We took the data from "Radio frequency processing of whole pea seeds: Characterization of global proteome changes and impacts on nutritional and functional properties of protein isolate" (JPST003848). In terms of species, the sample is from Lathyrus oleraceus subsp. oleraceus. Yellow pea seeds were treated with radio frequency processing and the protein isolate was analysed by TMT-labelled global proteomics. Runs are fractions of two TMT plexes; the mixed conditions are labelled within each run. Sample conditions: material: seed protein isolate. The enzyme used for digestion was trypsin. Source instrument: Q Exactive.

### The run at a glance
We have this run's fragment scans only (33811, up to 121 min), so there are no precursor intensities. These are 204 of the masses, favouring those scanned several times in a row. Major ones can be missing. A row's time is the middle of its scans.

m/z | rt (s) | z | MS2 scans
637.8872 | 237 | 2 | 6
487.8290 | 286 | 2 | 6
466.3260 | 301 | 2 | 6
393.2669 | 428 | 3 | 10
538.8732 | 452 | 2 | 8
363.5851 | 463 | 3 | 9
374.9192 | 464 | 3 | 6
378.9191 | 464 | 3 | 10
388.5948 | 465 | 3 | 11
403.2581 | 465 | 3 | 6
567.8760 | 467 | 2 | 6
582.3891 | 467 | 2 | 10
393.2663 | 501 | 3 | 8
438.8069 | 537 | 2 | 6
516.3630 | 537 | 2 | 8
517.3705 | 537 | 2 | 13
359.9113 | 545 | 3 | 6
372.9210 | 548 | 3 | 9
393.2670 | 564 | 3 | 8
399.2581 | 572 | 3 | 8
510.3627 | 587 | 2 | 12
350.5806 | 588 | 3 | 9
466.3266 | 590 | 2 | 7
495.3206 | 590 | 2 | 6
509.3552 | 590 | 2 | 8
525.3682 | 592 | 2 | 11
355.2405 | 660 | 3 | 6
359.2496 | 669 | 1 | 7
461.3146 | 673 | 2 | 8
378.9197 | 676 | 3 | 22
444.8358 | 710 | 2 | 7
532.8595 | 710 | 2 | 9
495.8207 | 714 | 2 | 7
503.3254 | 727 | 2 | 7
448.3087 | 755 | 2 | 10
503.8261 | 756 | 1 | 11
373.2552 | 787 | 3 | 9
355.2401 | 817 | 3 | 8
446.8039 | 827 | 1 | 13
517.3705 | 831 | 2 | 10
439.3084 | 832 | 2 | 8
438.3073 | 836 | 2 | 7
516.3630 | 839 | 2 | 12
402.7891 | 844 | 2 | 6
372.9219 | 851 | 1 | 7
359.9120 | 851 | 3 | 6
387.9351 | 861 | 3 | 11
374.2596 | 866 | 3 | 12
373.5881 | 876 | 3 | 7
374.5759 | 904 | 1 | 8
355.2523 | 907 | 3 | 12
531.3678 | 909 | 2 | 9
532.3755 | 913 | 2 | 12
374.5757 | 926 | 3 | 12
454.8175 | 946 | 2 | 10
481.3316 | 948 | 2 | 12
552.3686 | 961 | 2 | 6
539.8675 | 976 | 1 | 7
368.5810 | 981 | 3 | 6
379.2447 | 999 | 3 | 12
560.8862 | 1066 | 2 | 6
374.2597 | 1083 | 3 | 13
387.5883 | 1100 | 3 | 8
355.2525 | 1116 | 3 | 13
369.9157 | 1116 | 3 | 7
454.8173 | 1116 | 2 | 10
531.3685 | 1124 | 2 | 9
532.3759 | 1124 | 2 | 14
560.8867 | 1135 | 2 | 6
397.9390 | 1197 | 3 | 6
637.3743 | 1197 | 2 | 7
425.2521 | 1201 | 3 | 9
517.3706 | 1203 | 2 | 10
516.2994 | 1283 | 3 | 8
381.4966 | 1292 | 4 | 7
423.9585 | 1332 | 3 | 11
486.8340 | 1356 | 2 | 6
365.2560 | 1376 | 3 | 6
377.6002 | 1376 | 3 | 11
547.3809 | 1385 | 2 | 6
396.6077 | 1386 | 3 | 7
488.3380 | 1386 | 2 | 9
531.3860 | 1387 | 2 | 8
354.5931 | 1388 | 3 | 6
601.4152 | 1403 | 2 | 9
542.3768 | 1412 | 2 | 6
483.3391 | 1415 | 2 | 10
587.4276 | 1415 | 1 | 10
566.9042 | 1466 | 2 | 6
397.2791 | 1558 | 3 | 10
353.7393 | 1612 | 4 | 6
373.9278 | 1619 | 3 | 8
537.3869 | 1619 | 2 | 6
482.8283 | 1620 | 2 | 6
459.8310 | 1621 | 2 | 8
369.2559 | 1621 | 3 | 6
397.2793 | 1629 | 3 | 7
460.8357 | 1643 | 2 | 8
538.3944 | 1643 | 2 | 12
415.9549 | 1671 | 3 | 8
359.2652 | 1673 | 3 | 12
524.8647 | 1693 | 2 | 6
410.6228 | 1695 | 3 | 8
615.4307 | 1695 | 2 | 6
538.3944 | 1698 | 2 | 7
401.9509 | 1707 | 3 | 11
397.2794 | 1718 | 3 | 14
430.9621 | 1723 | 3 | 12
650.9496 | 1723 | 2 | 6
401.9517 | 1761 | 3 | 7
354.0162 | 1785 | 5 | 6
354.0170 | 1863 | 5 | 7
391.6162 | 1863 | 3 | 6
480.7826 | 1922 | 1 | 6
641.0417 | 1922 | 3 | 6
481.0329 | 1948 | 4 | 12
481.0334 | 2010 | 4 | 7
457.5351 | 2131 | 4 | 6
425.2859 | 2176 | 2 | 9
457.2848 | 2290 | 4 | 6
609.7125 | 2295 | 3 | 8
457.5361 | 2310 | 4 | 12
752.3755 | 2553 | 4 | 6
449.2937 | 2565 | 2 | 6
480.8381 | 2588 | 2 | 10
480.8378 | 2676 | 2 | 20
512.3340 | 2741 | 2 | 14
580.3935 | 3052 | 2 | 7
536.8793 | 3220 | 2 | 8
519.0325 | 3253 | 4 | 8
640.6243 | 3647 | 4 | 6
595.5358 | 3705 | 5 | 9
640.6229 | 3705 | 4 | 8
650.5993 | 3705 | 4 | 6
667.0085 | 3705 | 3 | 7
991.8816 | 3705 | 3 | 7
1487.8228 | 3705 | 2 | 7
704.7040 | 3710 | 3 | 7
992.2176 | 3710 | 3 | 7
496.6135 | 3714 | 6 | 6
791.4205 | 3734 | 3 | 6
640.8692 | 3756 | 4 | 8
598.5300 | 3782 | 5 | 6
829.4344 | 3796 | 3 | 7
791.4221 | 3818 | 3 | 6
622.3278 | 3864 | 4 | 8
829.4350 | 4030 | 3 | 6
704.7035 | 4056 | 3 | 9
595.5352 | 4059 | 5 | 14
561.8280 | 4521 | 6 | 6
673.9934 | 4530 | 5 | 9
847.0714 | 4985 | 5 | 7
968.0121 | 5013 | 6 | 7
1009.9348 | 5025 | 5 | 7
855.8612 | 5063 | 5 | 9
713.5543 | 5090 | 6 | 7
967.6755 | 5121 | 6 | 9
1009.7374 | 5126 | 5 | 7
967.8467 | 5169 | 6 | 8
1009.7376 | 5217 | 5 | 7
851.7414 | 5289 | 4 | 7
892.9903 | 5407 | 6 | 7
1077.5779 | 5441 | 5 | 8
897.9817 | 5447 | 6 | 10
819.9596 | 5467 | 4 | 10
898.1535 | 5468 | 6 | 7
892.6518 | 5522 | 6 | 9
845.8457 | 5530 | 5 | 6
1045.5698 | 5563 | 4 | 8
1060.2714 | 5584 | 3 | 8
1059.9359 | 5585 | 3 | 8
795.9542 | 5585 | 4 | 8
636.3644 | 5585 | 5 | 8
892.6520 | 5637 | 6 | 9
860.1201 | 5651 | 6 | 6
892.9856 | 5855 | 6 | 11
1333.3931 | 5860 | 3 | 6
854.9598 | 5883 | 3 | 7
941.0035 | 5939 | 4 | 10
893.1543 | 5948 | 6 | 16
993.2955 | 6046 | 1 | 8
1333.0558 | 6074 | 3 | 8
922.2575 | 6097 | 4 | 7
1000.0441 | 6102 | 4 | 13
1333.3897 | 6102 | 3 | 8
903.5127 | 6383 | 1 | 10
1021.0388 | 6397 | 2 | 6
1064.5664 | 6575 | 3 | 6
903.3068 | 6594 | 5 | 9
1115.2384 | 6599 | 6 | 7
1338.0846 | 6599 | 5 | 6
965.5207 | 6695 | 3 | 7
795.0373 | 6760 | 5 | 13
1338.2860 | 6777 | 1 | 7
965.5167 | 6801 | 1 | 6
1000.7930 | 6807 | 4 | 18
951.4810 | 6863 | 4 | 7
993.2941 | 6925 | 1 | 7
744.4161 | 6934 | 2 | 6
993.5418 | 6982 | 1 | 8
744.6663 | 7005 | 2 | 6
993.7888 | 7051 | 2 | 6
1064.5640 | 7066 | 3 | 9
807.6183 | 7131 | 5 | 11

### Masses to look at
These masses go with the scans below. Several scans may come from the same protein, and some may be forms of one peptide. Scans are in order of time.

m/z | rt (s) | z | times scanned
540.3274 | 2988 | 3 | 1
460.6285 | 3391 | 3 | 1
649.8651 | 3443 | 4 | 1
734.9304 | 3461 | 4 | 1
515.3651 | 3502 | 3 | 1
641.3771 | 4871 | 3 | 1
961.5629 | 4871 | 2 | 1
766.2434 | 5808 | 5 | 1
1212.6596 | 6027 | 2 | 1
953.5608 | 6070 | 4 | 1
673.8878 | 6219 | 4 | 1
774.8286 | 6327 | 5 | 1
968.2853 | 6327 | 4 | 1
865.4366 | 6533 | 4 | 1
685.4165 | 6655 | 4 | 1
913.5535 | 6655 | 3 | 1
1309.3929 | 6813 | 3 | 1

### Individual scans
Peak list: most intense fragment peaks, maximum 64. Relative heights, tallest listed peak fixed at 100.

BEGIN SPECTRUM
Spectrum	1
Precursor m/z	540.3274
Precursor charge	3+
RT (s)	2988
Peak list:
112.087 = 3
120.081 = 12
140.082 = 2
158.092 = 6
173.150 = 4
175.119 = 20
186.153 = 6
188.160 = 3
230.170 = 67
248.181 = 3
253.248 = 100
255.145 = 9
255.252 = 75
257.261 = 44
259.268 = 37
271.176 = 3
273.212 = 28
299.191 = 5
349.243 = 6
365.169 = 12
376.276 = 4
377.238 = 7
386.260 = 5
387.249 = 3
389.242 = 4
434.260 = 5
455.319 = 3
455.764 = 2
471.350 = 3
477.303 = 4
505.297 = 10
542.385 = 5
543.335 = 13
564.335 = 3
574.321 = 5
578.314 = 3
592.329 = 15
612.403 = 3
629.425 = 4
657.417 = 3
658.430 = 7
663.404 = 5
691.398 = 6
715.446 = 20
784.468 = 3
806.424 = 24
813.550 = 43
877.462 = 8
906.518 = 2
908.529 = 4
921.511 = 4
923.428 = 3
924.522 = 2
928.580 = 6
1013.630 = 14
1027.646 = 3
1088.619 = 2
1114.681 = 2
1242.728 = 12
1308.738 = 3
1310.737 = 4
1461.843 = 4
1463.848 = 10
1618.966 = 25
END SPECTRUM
ID: [+229.1629]-FGASVDALK[+229.1629]PR
Est. probability: 0.99
From: Coatomer subunit gamma (KIW84_074296, A0A9D4ZWN5)
Fragment matches: 112.087 [imm R-NH3], 120.081 [imm F], 158.092 [y1-NH3], 175.119 [y1], 230.170 [whole tag], 255.145 [y2-NH3], 349.243 [a1], 377.238 [b1], 434.260 [b2], 477.303 [a3], 505.297 [b3], 542.385 [internal ALK[+229.1629]], 564.335 [a4], 574.321 [b4-H2O], 592.329 [b4], 612.403 [y3-NH3], 629.425 [y3], 657.417 [internal DALK[+229.1629]], 663.404 [a5], 691.398 [b5], 806.424 [b6], 813.550 [y5], 877.462 [b7], 928.580 [y6], 1027.646 [y7], 1114.681 [y8], 1242.728 [y10], 1618.966 [p]

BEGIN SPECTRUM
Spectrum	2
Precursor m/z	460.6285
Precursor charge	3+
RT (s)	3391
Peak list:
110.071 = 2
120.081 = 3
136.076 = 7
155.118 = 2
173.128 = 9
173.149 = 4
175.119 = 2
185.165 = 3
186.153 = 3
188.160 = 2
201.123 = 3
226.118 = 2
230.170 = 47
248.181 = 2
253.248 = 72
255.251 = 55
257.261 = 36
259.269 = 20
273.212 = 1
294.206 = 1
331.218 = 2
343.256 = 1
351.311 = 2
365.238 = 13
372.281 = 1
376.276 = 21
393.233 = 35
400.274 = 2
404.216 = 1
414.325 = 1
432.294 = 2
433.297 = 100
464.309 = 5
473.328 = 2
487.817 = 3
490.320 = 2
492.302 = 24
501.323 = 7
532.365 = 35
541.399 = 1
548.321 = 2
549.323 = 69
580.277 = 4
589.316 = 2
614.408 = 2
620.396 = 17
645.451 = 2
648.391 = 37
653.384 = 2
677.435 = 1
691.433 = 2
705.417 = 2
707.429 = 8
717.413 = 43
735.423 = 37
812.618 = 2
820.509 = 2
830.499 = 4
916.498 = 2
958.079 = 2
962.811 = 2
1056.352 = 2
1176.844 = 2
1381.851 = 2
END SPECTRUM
ID: [+229.1629]-YVGVSLVGK[+229.1629]
Est. probability: 0.99
From: D-3-phosphoglycerate dehydrogenase (KIW84_065891, A0A9D4WGM7)
Fragment matches: 136.076 [imm Y], 173.128 [internal SL-CO], 201.123 [internal SL], 230.170 [whole tag], 365.238 [a1], 376.276 [y1], 393.233 [b1], 433.297 [y2], 464.309 [a2], 492.302 [b2], 532.365 [y3], 549.323 [b3], 620.396 [a4], 645.451 [y4], 648.391 [b4], 707.429 [a5], 717.413 [b5-H2O], 735.423 [b5], 830.499 [b6-H2O]

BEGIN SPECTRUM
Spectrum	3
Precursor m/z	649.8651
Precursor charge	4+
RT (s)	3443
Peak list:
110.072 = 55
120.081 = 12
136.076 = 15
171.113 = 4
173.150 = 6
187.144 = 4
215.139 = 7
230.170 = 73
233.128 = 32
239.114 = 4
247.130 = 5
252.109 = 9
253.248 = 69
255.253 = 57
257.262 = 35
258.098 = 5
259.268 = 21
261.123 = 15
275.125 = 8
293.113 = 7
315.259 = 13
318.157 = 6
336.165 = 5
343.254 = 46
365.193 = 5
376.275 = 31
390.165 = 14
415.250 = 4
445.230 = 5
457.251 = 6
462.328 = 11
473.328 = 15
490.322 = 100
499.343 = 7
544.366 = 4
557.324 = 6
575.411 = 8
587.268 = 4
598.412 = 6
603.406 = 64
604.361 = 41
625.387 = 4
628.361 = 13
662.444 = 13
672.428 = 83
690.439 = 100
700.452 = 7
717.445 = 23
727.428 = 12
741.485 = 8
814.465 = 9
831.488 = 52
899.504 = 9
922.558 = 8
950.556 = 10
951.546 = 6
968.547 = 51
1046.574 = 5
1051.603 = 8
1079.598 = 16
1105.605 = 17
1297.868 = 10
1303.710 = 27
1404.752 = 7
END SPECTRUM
ID: [+229.1629]-LFLSPYELTPTHHNINNK[+229.1629]
Est. probability: 0.99
From: Vacuolar protein sorting-associated protein 26A (KIW84_045968, A0A9D5ASI5)
Fragment matches: 110.072 [imm H], 120.081 [imm F], 136.076 [imm Y], 187.144 [internal LT-CO], 215.139 [internal LT], 230.170 [whole tag], 233.128 [internal PY-CO], 239.114 [internal TH], 247.130 [internal HH-CO], 252.109 [internal HN], 261.123 [internal PY], 275.125 [internal HH], 293.113 [internal YE], 315.259 [a1], 318.157 [internal PTH-H2O], 336.165 [internal PTH], 343.254 [b1], 365.193 [internal HNI], 376.275 [y1], 390.165 [internal PYE], 462.328 [a2], 490.322 [b2], 575.411 [a3], 587.268 [internal PTHHN], 603.406 [b3], 604.361 [y3], 662.444 [a4], 672.428 [b4-H2O], 690.439 [b4], 717.445 [y4], 814.465 [y5-NH3], 831.488 [y5], 922.558 [a6], 950.556 [b6], 968.547 [y6], 1051.603 [a7], 1079.598 [b7], 1105.605 [y7], 1303.710 [y9], 1404.752 [y10]

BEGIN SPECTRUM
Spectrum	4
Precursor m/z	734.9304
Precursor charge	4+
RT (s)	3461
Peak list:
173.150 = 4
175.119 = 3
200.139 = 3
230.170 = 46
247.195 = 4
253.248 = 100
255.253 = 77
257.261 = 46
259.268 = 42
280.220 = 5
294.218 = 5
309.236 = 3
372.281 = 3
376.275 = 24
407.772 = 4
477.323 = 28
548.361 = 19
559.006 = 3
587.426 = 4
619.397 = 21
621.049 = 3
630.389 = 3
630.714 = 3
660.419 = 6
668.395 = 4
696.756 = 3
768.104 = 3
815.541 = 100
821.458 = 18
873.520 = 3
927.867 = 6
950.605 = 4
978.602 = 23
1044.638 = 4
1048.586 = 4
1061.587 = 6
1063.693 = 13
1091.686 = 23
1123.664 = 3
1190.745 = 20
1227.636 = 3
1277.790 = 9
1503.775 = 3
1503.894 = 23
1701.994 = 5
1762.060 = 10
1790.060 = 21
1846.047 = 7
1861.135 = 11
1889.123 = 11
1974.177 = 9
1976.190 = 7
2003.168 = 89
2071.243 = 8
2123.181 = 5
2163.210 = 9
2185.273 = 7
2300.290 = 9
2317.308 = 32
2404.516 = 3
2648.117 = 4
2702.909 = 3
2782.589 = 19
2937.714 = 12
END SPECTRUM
ID: [+229.1629]-K[+229.1629]LDYLVSSRPTAVNLSDAATK[+229.1629]
Est. probability: 0.99
From: Methylthioribose-1-phosphate isomerase (KIW84_013725, A0A9D5BKZ2)
Fragment matches: 230.170 [whole tag], 294.218 [b1²⁺], 376.275 [y1], 477.323 [y2], 548.361 [y3], 587.426 [b1], 619.397 [y4], 668.395 [b14³⁺], 815.541 [b3], 821.458 [y6], 950.605 [a4], 978.602 [b4], 1048.586 [y8], 1061.587 [y18²⁺], 1063.693 [a5], 1091.686 [b5], 1190.745 [b6], 1277.790 [b7], 1503.894 [b9-NH3], 1701.994 [b11-NH3], 1762.060 [a12], 1790.060 [b12], 1861.135 [a13], 1889.123 [b13], 2003.168 [b14], 2185.273 [b16-H2O], 2300.290 [b17-H2O]

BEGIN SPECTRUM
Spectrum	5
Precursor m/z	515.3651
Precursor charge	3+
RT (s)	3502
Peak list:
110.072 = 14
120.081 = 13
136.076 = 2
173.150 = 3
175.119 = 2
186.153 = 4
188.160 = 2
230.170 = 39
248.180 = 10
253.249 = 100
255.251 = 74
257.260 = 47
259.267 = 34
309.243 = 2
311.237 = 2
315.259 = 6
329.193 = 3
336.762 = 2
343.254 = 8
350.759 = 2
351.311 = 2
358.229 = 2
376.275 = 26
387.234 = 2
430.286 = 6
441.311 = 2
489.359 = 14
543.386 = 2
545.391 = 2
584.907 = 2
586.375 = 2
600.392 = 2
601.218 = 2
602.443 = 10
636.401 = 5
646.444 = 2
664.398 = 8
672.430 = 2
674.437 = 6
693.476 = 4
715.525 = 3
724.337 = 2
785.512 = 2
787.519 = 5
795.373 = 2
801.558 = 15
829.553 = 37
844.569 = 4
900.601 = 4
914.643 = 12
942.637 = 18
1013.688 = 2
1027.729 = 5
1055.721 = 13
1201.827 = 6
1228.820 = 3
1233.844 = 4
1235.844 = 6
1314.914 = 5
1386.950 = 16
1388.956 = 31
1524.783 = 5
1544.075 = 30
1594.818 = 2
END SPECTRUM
ID: [+229.1629]-LK[+229.1629]EIILK[+229.1629]
Est. probability: 0.98
From: Methylthioribose-1-phosphate isomerase (KIW84_013725, A0A9D5BKZ2)
Fragment matches: 230.170 [whole tag], 315.259 [a1], 343.254 [b1], 350.759 [b2²⁺], 376.275 [y1], 489.359 [y2], 584.907 [b6²⁺], 600.392 [internal K[+229.1629]EI], 602.443 [y3], 715.525 [y4], 801.558 [a3], 829.553 [b3], 844.569 [y5], 914.643 [a4], 942.637 [b4], 1027.729 [a5], 1055.721 [b5], 1201.827 [y6], 1544.075 [p]

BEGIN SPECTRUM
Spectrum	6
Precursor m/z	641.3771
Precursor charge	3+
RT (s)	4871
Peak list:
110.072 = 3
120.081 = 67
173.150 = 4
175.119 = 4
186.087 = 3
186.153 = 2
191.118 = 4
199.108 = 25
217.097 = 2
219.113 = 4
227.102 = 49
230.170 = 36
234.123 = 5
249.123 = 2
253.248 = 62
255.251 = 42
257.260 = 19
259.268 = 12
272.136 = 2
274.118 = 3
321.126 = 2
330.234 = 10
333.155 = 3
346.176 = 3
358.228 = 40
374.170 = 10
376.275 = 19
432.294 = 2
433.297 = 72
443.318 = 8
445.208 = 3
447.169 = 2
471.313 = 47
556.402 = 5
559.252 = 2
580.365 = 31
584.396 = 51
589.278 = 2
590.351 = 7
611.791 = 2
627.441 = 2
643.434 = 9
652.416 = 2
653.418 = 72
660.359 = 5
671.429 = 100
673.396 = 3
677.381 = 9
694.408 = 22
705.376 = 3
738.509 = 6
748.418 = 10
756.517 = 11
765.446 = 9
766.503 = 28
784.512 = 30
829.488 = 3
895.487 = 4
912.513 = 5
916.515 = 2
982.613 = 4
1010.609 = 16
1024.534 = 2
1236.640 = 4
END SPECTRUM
ID: [+229.1629]-QLLSIPEFANFGK[+229.1629]
Est. probability: 0.99
From: Coatomer subunit gamma (KIW84_074296, A0A9D4ZWN5)
Fragment matches: 120.081 [imm F], 186.087 [internal AN], 191.118 [internal FA-CO], 199.108 [internal PE-CO], 219.113 [internal FA], 227.102 [internal PE], 230.170 [whole tag], 330.234 [a1], 333.155 [internal FAN], 358.228 [b1], 374.170 [internal PEF], 376.275 [y1], 433.297 [y2], 443.318 [a2], 445.208 [internal PEFA], 471.313 [b2], 556.402 [a3], 559.252 [internal PEFAN], 580.365 [y3], 584.396 [b3], 643.434 [a4], 653.418 [b4-H2O], 671.429 [b4], 677.381 [y4-NH3], 694.408 [y4], 748.418 [y5-NH3], 756.517 [a5], 765.446 [y5], 766.503 [b5-H2O], 784.512 [b5], 895.487 [y6-NH3], 912.513 [y6], 982.613 [a7], 1010.609 [b7], 1024.534 [y7-NH3]

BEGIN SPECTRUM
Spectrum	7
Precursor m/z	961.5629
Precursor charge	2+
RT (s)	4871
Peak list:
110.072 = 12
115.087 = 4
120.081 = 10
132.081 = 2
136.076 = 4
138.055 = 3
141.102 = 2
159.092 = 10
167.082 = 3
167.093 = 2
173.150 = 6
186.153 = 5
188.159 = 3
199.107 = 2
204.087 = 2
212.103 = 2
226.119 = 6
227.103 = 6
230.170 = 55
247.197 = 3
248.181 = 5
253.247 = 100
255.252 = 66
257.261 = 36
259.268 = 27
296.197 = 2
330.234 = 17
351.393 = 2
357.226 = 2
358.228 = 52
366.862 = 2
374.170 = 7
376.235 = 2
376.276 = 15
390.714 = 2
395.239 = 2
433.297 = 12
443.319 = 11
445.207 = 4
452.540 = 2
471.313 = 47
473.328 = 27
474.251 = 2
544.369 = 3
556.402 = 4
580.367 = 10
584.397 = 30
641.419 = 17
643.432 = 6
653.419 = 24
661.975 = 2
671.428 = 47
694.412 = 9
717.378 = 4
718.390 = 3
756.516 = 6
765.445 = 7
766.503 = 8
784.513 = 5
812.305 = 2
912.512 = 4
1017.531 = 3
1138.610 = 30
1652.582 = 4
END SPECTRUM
The same neutral mass as scan 6, in a different charge state and at about the same time. Shared peaks include scan 6's b4, b5, y1, y2, y3, y4, y5 and y6.
ID: [+229.1629]-QLLSIPEFANFGK[+229.1629]
Est. probability: 0.99
From: Coatomer subunit gamma (KIW84_074296, A0A9D4ZWN5)
Fragment matches: 120.081 [imm F], 199.107 [internal PE-CO], 227.103 [internal PE], 230.170 [whole tag], 330.234 [a1], 358.228 [b1], 374.170 [internal PEF], 376.276 [y1], 433.297 [y2], 443.319 [a2], 445.207 [internal PEFA], 471.313 [b2], 556.402 [a3], 580.367 [y3], 584.397 [b3], 643.432 [a4], 653.419 [b4-H2O], 671.428 [b4], 694.412 [y4], 756.516 [a5], 765.445 [y5], 766.503 [b5-H2O], 784.513 [b5], 912.512 [y6], 1138.610 [y8]

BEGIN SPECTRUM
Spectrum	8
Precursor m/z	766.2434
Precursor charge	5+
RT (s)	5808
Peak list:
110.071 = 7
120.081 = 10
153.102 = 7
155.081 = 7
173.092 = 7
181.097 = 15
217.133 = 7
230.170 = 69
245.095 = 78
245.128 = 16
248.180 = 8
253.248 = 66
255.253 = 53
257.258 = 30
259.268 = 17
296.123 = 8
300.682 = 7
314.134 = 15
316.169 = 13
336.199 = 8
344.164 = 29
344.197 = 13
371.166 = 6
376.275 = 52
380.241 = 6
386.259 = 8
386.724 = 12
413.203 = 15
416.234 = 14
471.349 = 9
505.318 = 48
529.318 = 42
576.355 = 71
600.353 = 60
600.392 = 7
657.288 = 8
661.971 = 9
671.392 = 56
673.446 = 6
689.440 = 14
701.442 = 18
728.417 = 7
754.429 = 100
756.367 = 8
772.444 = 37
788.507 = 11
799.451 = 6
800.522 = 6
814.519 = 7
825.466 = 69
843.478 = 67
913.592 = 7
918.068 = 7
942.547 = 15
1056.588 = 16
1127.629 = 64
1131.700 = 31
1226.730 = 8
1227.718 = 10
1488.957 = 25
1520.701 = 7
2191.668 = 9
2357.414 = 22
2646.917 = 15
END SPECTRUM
ID: [+229.1629]-GELAATAVNAPM[+15.9949]VPSEVLTELK[+229.1629]PFVVLAEK[+229.1629]
Est. probability: 0.99
From: D-3-phosphoglycerate dehydrogenase (KIW84_065891, A0A9D4WGM7)
Fragment matches: 120.081 [imm F], 155.081 [internal AT-H2O], 173.092 [internal AT], 217.133 [internal PF-CO], 230.170 [whole tag], 245.095 [internal PM[+15.9949]], 245.128 [internal PF], 296.123 [internal PSE-H2O], 314.134 [internal PSE], 344.164 [internal PM[+15.9949]V], 344.197 [internal PFV], 376.275 [y1], 413.203 [internal VPSE], 416.234 [b2], 471.349 [internal LK[+229.1629]], 505.318 [y2], 529.318 [b3], 576.355 [y3], 600.353 [b4], 600.392 [internal ELK[+229.1629]], 657.288 [internal PM[+15.9949]VPSE], 671.392 [b5], 689.440 [y4], 701.442 [internal TELK[+229.1629]], 754.429 [b6-H2O], 772.444 [b6], 788.507 [y5], 825.466 [b7-H2O], 843.478 [b7], 942.547 [b8], 1056.588 [b9], 1127.629 [b10], 1131.700 [y8], 1488.957 [y9], 2357.414 [y17]

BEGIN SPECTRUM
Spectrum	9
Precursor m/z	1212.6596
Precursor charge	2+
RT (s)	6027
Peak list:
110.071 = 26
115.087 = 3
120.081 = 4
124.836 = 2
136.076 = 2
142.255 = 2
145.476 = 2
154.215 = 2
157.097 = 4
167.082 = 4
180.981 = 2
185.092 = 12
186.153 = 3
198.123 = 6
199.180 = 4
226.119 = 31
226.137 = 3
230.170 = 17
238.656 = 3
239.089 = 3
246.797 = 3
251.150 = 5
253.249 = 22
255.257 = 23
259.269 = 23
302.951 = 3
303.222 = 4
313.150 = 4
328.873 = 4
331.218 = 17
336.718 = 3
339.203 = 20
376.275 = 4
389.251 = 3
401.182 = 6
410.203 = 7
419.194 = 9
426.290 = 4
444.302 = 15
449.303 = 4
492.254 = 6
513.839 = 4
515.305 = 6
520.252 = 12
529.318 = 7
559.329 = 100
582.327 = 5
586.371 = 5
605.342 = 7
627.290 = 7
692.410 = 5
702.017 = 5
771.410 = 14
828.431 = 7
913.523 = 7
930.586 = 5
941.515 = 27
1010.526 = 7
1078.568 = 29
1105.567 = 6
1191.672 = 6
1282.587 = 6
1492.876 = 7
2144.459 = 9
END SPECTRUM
ID: no reliable match

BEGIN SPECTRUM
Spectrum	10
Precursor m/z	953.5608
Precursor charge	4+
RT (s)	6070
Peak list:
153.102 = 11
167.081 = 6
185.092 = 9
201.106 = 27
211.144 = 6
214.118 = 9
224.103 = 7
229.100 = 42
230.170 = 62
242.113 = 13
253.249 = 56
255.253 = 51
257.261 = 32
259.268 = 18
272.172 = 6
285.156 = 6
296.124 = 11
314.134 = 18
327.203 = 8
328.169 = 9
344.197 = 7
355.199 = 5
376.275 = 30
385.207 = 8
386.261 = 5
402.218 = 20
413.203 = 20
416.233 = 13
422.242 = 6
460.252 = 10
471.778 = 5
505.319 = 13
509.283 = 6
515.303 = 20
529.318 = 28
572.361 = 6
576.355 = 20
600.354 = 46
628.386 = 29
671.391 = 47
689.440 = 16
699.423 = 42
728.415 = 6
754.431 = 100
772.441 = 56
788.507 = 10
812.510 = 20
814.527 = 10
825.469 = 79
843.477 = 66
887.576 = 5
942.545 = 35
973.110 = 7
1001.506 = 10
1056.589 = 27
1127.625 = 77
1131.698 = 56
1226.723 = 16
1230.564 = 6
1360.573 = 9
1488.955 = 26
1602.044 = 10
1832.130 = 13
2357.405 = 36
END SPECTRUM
Compared with scan 8, the neutral mass is about 15.97 Da lighter. The peaks in common include scan 8's y1, y2, y3, y4, y5, y8, y9 and y17.
ID: [+229.1629]-GELAATAVNAPMVPSEVLTELK[+229.1629]PFVVLAEK[+229.1629]
Est. probability: 0.90
From: D-3-phosphoglycerate dehydrogenase (KIW84_065891, A0A9D4WGM7)
Fragment matches: 167.081 [internal PS-H2O], 185.092 [internal PS], 201.106 [internal PM-CO], 214.118 [internal VN], 229.100 [internal PM], 230.170 [whole tag], 285.156 [internal AVN], 296.124 [internal PSE-H2O], 314.134 [internal PSE], 328.169 [internal PMV], 344.197 [internal PFV], 376.275 [y1], 385.207 [internal ELAA], 413.203 [internal VPSE], 416.233 [b2], 505.319 [y2], 529.318 [b3], 572.361 [a4], 576.355 [y3], 600.354 [b4], 671.391 [b5], 689.440 [y4], 754.431 [b6-H2O], 772.441 [b6], 788.507 [y5], 825.469 [b7-H2O], 843.477 [b7], 887.576 [y6], 942.545 [b8], 973.110 [y13²⁺], 1056.589 [b9], 1127.625 [b10], 1131.698 [y8], 1488.955 [y9], 1602.044 [y10], 1832.130 [y12], 2357.405 [y17]

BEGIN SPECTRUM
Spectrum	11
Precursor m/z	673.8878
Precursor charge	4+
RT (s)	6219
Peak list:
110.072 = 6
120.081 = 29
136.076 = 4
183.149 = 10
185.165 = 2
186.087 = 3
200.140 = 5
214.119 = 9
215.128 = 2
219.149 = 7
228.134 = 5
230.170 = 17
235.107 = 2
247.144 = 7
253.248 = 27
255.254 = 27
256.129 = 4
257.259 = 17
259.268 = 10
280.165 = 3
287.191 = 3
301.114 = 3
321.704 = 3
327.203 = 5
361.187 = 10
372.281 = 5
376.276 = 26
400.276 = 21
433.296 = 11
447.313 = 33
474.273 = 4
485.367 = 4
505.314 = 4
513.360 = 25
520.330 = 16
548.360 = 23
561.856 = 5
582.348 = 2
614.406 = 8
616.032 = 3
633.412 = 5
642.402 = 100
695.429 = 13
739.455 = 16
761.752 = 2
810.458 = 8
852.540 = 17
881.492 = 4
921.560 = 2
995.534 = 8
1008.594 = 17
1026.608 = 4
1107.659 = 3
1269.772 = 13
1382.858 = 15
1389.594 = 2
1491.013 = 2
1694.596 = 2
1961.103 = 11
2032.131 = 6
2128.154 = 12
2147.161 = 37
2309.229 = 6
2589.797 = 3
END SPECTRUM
ID: [+229.1629]-GLIEPISSVFVNLVNADFTAK[+229.1629]
Est. probability: 0.99
From: D-3-phosphoglycerate dehydrogenase (KIW84_065891, A0A9D4WGM7)
Fragment matches: 120.081 [imm F], 186.087 [internal NA], 200.140 [internal NL-CO], 214.119 [internal VN], 219.149 [internal VF-CO], 228.134 [internal NL], 230.170 [whole tag], 247.144 [internal VF], 287.191 [b1], 301.114 [internal NAD], 327.203 [internal VNL], 361.187 [internal FVN], 372.281 [a2], 376.276 [y1], 400.276 [b2], 447.313 [y2], 474.273 [internal FVNL], 485.367 [a3], 513.360 [b3], 548.360 [y3], 614.406 [a4], 642.402 [b4], 695.429 [y4], 739.455 [b5], 810.458 [y5], 852.540 [b6], 881.492 [y6], 921.560 [b7-H2O], 995.534 [y7], 1008.594 [b8-H2O], 1026.608 [b8], 1107.659 [b9-H2O], 2128.154 [b18-NH3]

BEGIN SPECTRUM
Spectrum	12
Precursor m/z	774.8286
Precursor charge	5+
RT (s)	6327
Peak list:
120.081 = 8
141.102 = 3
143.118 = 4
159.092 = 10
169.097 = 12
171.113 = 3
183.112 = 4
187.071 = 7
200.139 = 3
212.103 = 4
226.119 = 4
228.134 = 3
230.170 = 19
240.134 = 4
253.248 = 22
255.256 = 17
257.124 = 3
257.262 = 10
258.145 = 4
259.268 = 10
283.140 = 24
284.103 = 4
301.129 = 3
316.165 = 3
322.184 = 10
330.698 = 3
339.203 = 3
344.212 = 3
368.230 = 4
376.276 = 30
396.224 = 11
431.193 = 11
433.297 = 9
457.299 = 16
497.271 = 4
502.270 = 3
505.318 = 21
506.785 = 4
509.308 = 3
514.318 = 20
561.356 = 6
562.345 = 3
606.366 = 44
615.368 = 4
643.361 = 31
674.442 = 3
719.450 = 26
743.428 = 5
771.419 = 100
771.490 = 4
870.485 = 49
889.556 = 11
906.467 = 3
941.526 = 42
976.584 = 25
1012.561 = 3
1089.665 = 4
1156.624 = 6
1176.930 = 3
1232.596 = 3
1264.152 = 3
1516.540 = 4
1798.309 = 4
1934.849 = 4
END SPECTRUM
ID: [+229.1629]-GGLGEQVAASGISVWNPAFDVTPANLISGIITEK[+229.1629]
Est. probability: 0.90
From: Methylthioribose-1-phosphate isomerase (KIW84_013725, A0A9D5BKZ2)
Fragment matches: 120.081 [imm F], 141.102 [internal PA-CO], 143.118 [internal GL-CO], 159.092 [imm W], 169.097 [internal PA], 171.113 [internal GL], 187.071 [internal GE], 200.139 [internal QV-CO], 212.103 [internal NP], 228.134 [internal QV], 230.170 [whole tag], 240.134 [internal SGI-H2O], 258.145 [internal SGI], 283.140 [internal NPA], 301.129 [internal WN], 316.165 [internal PAF], 344.212 [b2], 376.276 [y1], 396.224 [internal PANL], 431.193 [internal PAFD], 457.299 [b3], 505.318 [y2], 509.308 [internal PANLI], 514.318 [b4], 606.366 [y3], 615.368 [a5], 643.361 [b5], 719.450 [y4], 743.428 [a6], 771.419 [b6], 870.485 [b7], 889.556 [y6], 941.526 [b8], 976.584 [y7], 1012.561 [b9], 1089.665 [y8], 1156.624 [b11]

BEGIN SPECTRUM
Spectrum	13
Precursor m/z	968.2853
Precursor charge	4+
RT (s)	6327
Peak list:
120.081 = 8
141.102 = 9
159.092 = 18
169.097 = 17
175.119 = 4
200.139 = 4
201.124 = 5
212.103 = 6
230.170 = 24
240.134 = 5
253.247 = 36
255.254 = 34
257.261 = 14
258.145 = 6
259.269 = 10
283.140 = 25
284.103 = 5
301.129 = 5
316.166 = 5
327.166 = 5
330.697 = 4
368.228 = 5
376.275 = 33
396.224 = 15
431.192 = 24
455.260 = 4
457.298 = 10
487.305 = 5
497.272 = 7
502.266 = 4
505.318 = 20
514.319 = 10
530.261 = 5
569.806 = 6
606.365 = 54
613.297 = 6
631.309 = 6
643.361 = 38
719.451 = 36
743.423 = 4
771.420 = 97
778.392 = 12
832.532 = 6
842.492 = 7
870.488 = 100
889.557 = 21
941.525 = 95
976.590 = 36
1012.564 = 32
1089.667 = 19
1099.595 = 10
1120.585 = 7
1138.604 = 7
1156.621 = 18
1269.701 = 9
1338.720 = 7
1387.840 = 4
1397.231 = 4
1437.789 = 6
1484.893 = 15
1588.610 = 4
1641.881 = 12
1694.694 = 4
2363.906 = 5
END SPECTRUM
Same neutral mass as scan 12, at another charge and at about the same time. Recurring here: scan 12's b11, y1, y2, y3, y4, y6, y7 and y8.
ID: [+229.1629]-GGLGEQVAASGISVWNPAFDVTPANLISGIITEK[+229.1629]
Est. probability: 0.99
From: Methylthioribose-1-phosphate isomerase (KIW84_013725, A0A9D5BKZ2)
Fragment matches: 120.081 [imm F], 141.102 [internal PA-CO], 159.092 [imm W], 169.097 [internal PA], 201.124 [internal IS], 212.103 [internal NP], 230.170 [whole tag], 240.134 [internal SGI-H2O], 258.145 [internal SGI], 283.140 [internal NPA], 301.129 [internal WN], 316.166 [internal PAF], 376.275 [y1], 396.224 [internal PANL], 431.192 [internal PAFD], 457.298 [b3], 487.305 [y2-H2O], 505.318 [y2], 514.319 [b4], 530.261 [internal PAFDV], 606.365 [y3], 631.309 [internal PAFDVT], 643.361 [b5], 719.451 [y4], 743.423 [a6], 771.420 [b6], 832.532 [y5], 842.492 [a7], 870.488 [b7], 889.557 [y6], 941.525 [b8], 976.590 [y7], 1012.564 [b9], 1089.667 [y8], 1099.595 [b10], 1138.604 [b11-H2O], 1156.621 [b11], 1269.701 [b12], 1338.720 [b13-H2O], 1387.840 [y11], 1437.789 [b14-H2O], 1484.893 [y12], 1641.881 [b15]

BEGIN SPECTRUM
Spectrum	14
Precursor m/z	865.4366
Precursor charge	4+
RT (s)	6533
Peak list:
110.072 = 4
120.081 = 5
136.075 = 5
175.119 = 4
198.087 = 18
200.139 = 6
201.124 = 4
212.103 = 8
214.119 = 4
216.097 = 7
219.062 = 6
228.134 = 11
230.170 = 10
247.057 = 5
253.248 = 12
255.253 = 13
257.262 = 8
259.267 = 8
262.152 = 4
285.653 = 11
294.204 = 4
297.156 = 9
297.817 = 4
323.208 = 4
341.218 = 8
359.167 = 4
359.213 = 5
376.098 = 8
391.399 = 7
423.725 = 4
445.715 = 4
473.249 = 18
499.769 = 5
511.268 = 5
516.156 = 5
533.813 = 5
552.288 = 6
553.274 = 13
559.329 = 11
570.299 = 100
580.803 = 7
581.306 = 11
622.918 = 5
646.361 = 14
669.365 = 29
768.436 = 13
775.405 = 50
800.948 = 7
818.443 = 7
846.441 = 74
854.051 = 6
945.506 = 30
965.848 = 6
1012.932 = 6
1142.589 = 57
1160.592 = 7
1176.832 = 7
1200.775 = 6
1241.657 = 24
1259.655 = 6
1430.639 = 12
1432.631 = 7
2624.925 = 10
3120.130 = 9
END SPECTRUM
ID: [+229.1629]-ESLSEAVNTVINLLGMQPC[+45.9877]EGTEVVPPNSR
Est. probability: 0.90
From: Coatomer subunit gamma (KIW84_074296, A0A9D4ZWN5)
Fragment matches: 175.119 [y1], 198.087 [internal NT-H2O], 200.139 [internal IN-CO], 201.124 [internal SL], 212.103 [internal PN], 214.119 [internal VN], 216.097 [internal NT], 219.062 [internal PC[+45.9877]-CO], 228.134 [internal IN], 230.170 [whole tag], 247.057 [internal PC[+45.9877]], 262.152 [y2], 285.653 [y5²⁺], 341.218 [internal INL], 359.167 [y3-NH3], 359.213 [b1], 376.098 [internal PC[+45.9877]E], 473.249 [y4], 499.769 [y9²⁺], 552.288 [y5-H2O], 553.274 [y5-NH3], 559.329 [b3], 570.299 [y5], 646.361 [b4], 669.365 [y6], 768.436 [y7], 775.405 [b5], 818.443 [a6], 846.441 [b6], 945.506 [b7], 1142.589 [b9-H2O], 1160.592 [b9], 1241.657 [b10-H2O], 1259.655 [b10], 1430.639 [y13]

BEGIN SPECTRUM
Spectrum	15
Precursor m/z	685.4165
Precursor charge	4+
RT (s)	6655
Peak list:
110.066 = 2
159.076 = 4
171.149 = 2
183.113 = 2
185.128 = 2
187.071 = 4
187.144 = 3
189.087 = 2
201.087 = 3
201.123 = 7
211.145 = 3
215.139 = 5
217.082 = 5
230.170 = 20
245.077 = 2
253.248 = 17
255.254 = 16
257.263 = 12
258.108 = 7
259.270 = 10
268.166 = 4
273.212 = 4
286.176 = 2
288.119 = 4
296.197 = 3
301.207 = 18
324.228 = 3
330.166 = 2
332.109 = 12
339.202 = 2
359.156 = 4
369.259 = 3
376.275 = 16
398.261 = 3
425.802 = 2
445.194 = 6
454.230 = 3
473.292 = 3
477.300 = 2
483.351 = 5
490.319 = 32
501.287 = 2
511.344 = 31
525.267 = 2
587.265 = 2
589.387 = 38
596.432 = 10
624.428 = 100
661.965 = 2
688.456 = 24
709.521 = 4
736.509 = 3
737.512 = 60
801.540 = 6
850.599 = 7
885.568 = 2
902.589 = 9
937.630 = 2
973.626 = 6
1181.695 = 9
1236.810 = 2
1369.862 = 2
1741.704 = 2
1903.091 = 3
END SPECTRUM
ID: [+229.1629]-APLLIISEDITGEALATLVVNK[+229.1629]
Est. probability: 0.99
From: RuBisCO large subunit-binding protein subunit alpha, chloroplastic (P08926)
Fragment matches: 159.076 [internal TG], 183.113 [internal IS-H2O], 185.128 [internal AL], 187.071 [internal GE], 187.144 [internal IT-CO], 189.087 [internal SE-CO], 201.087 [internal EA], 201.123 [internal IS], 211.145 [internal PL], 215.139 [internal IT], 217.082 [internal SE], 230.170 [whole tag], 245.077 [internal ED], 258.108 [internal GEA], 268.166 [internal LAT-H2O], 273.212 [a1], 286.176 [internal LAT], 288.119 [internal TGE], 301.207 [b1], 324.228 [internal PLL], 330.166 [internal ISE], 332.109 [internal SED], 359.156 [internal TGEA], 376.275 [y1], 398.261 [b2], 445.194 [internal ISED], 473.292 [y2-NH3], 483.351 [a3], 490.319 [y2], 511.344 [b3], 589.387 [y3], 596.432 [a4], 624.428 [b4], 688.456 [y4], 709.521 [a5], 737.512 [b5], 801.540 [y5], 850.599 [b6], 885.568 [y6-NH3], 902.589 [y6], 937.630 [b7], 973.626 [y7], 1181.695 [b9]

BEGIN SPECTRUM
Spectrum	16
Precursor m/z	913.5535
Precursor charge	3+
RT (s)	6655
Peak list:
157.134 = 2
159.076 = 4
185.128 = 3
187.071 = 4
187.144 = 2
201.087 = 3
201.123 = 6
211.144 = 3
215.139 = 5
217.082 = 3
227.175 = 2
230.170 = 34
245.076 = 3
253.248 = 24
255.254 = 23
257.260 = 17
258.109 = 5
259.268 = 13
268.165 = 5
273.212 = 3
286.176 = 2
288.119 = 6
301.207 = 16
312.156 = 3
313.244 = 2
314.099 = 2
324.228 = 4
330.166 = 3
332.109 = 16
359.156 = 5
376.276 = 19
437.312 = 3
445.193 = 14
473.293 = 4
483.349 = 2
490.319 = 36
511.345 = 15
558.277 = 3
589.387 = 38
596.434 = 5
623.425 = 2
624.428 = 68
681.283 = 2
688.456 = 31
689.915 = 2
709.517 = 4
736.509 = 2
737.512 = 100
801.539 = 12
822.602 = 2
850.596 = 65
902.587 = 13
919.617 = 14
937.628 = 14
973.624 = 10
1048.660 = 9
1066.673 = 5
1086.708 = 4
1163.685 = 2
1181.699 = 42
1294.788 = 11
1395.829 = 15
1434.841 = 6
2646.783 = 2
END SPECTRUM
The same neutral mass as scan 15, at another charge and at about the same time. Recurring here: scan 15's b9, y1, y2, y3, y4, y5, y6 and y7.
ID: [+229.1629]-APLLIISEDITGEALATLVVNK[+229.1629]
Est. probability: 0.99
From: RuBisCO large subunit-binding protein subunit alpha, chloroplastic (P08926)
Fragment matches: 157.134 [internal AL-CO], 159.076 [internal TG], 185.128 [internal AL], 187.071 [internal GE], 187.144 [internal IT-CO], 201.087 [internal EA], 201.123 [internal IS], 211.144 [internal PL], 215.139 [internal IT], 217.082 [internal SE], 227.175 [internal LL], 230.170 [whole tag], 245.076 [internal ED], 258.109 [internal GEA], 268.165 [internal LAT-H2O], 273.212 [a1], 286.176 [internal LAT], 288.119 [internal TGE], 301.207 [b1], 312.156 [internal ISE-H2O], 314.099 [internal SED-H2O], 324.228 [internal PLL], 330.166 [internal ISE], 332.109 [internal SED], 359.156 [internal TGEA], 376.276 [y1], 437.312 [internal PLLI], 445.193 [internal ISED], 473.293 [y2-NH3], 483.349 [a3], 490.319 [y2], 511.345 [b3], 589.387 [y3], 596.434 [a4], 624.428 [b4], 688.456 [y4], 709.517 [a5], 737.512 [b5], 801.539 [y5], 822.602 [a6], 850.596 [b6], 902.587 [y6], 919.617 [b7-H2O], 937.628 [b7], 973.624 [y7], 1048.660 [b8-H2O], 1066.673 [b8], 1086.708 [y8], 1163.685 [b9-H2O], 1181.699 [b9], 1294.788 [b10], 1395.829 [b11], 1434.841 [b12-H2O]

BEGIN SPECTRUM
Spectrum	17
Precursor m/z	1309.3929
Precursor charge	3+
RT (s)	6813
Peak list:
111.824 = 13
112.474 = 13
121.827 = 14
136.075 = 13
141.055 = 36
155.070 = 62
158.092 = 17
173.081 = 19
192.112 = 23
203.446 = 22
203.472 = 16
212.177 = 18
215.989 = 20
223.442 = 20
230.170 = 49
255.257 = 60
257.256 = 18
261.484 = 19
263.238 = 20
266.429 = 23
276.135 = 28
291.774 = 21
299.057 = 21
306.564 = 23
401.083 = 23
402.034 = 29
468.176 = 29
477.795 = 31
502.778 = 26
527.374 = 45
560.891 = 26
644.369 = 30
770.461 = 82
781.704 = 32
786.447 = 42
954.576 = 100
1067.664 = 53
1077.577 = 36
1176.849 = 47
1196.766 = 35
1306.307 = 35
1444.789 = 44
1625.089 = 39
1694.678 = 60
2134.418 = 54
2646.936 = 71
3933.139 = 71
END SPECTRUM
ID: [+229.1629]-ALLQDIAILTGAEFQASDLGLLVENTTIEQLGLAR
Est. probability: 0.60
From: RuBisCO large subunit-binding protein subunit alpha, chloroplastic (P08926), if the peptide is right
Fragment matches: 158.092 [y1-NH3], 230.170 [whole tag], 527.374 [b3], 770.461 [b5], 786.447 [y7], 954.576 [b7], 1067.664 [b8]

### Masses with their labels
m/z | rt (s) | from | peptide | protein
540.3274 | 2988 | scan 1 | [+229.1629]-FGASVDALK[+229.1629]PR | Coatomer subunit gamma (A0A9D4ZWN5)
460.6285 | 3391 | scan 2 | [+229.1629]-YVGVSLVGK[+229.1629] | D-3-phosphoglycerate dehydrogenase (A0A9D4WGM7)
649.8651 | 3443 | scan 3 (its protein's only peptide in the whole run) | [+229.1629]-LFLSPYELTPTHHNINNK[+229.1629] | Vacuolar protein sorting-associated protein 26A (A0A9D5ASI5) (rests on one peptide)
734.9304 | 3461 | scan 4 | [+229.1629]-K[+229.1629]LDYLVSSRPTAVNLSDAATK[+229.1629] | Methylthioribose-1-phosphate isomerase (A0A9D5BKZ2)
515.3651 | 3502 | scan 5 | [+229.1629]-LK[+229.1629]EIILK[+229.1629] | Methylthioribose-1-phosphate isomerase (A0A9D5BKZ2)
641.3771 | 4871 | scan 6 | [+229.1629]-QLLSIPEFANFGK[+229.1629] | Coatomer subunit gamma (A0A9D4ZWN5)
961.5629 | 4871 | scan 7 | [+229.1629]-QLLSIPEFANFGK[+229.1629] | Coatomer subunit gamma (A0A9D4ZWN5)
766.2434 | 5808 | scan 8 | [+229.1629]-GELAATAVNAPM[+15.9949]VPSEVLTELK[+229.1629]PFVVLAEK[+229.1629] | D-3-phosphoglycerate dehydrogenase (A0A9D4WGM7)
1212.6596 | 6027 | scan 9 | unassigned | -
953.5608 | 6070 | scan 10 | [+229.1629]-GELAATAVNAPMVPSEVLTELK[+229.1629]PFVVLAEK[+229.1629] | D-3-phosphoglycerate dehydrogenase (A0A9D4WGM7)
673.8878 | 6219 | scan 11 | [+229.1629]-GLIEPISSVFVNLVNADFTAK[+229.1629] | D-3-phosphoglycerate dehydrogenase (A0A9D4WGM7)
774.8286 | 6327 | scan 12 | [+229.1629]-GGLGEQVAASGISVWNPAFDVTPANLISGIITEK[+229.1629] | Methylthioribose-1-phosphate isomerase (A0A9D5BKZ2)
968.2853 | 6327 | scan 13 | [+229.1629]-GGLGEQVAASGISVWNPAFDVTPANLISGIITEK[+229.1629] | Methylthioribose-1-phosphate isomerase (A0A9D5BKZ2)
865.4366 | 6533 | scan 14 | [+229.1629]-ESLSEAVNTVINLLGMQPC[+45.9877]EGTEVVPPNSR | Coatomer subunit gamma (A0A9D4ZWN5)
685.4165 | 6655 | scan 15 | [+229.1629]-APLLIISEDITGEALATLVVNK[+229.1629] | RuBisCO large subunit-binding protein subunit alpha, chloroplastic (P08926)
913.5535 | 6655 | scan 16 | [+229.1629]-APLLIISEDITGEALATLVVNK[+229.1629] | RuBisCO large subunit-binding protein subunit alpha, chloroplastic (P08926)
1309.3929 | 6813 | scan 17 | [+229.1629]-ALLQDIAILTGAEFQASDLGLLVENTTIEQLGLAR (uncertain) | RuBisCO large subunit-binding protein subunit alpha, chloroplastic (P08926), if the peptide is right

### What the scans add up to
- Scans 1, 6, 7 and 14: 3 peptides of Coatomer subunit gamma (KIW84_074296, A0A9D4ZWN5). These scans cover residues 503-513, 623-635 and 801-830 of its 884 residues.
- Scans 2, 8, 10 and 11: 3 peptides of D-3-phosphoglycerate dehydrogenase (KIW84_065891, A0A9D4WGM7). These scans cover residues 182-190, 354-383 and 426-446 of its 592 residues.
- Scans 4, 5, 12 and 13: 3 peptides of Methylthioribose-1-phosphate isomerase (KIW84_013725, A0A9D5BKZ2). These scans cover residues 91-118 and 316-349 of its 615 residues.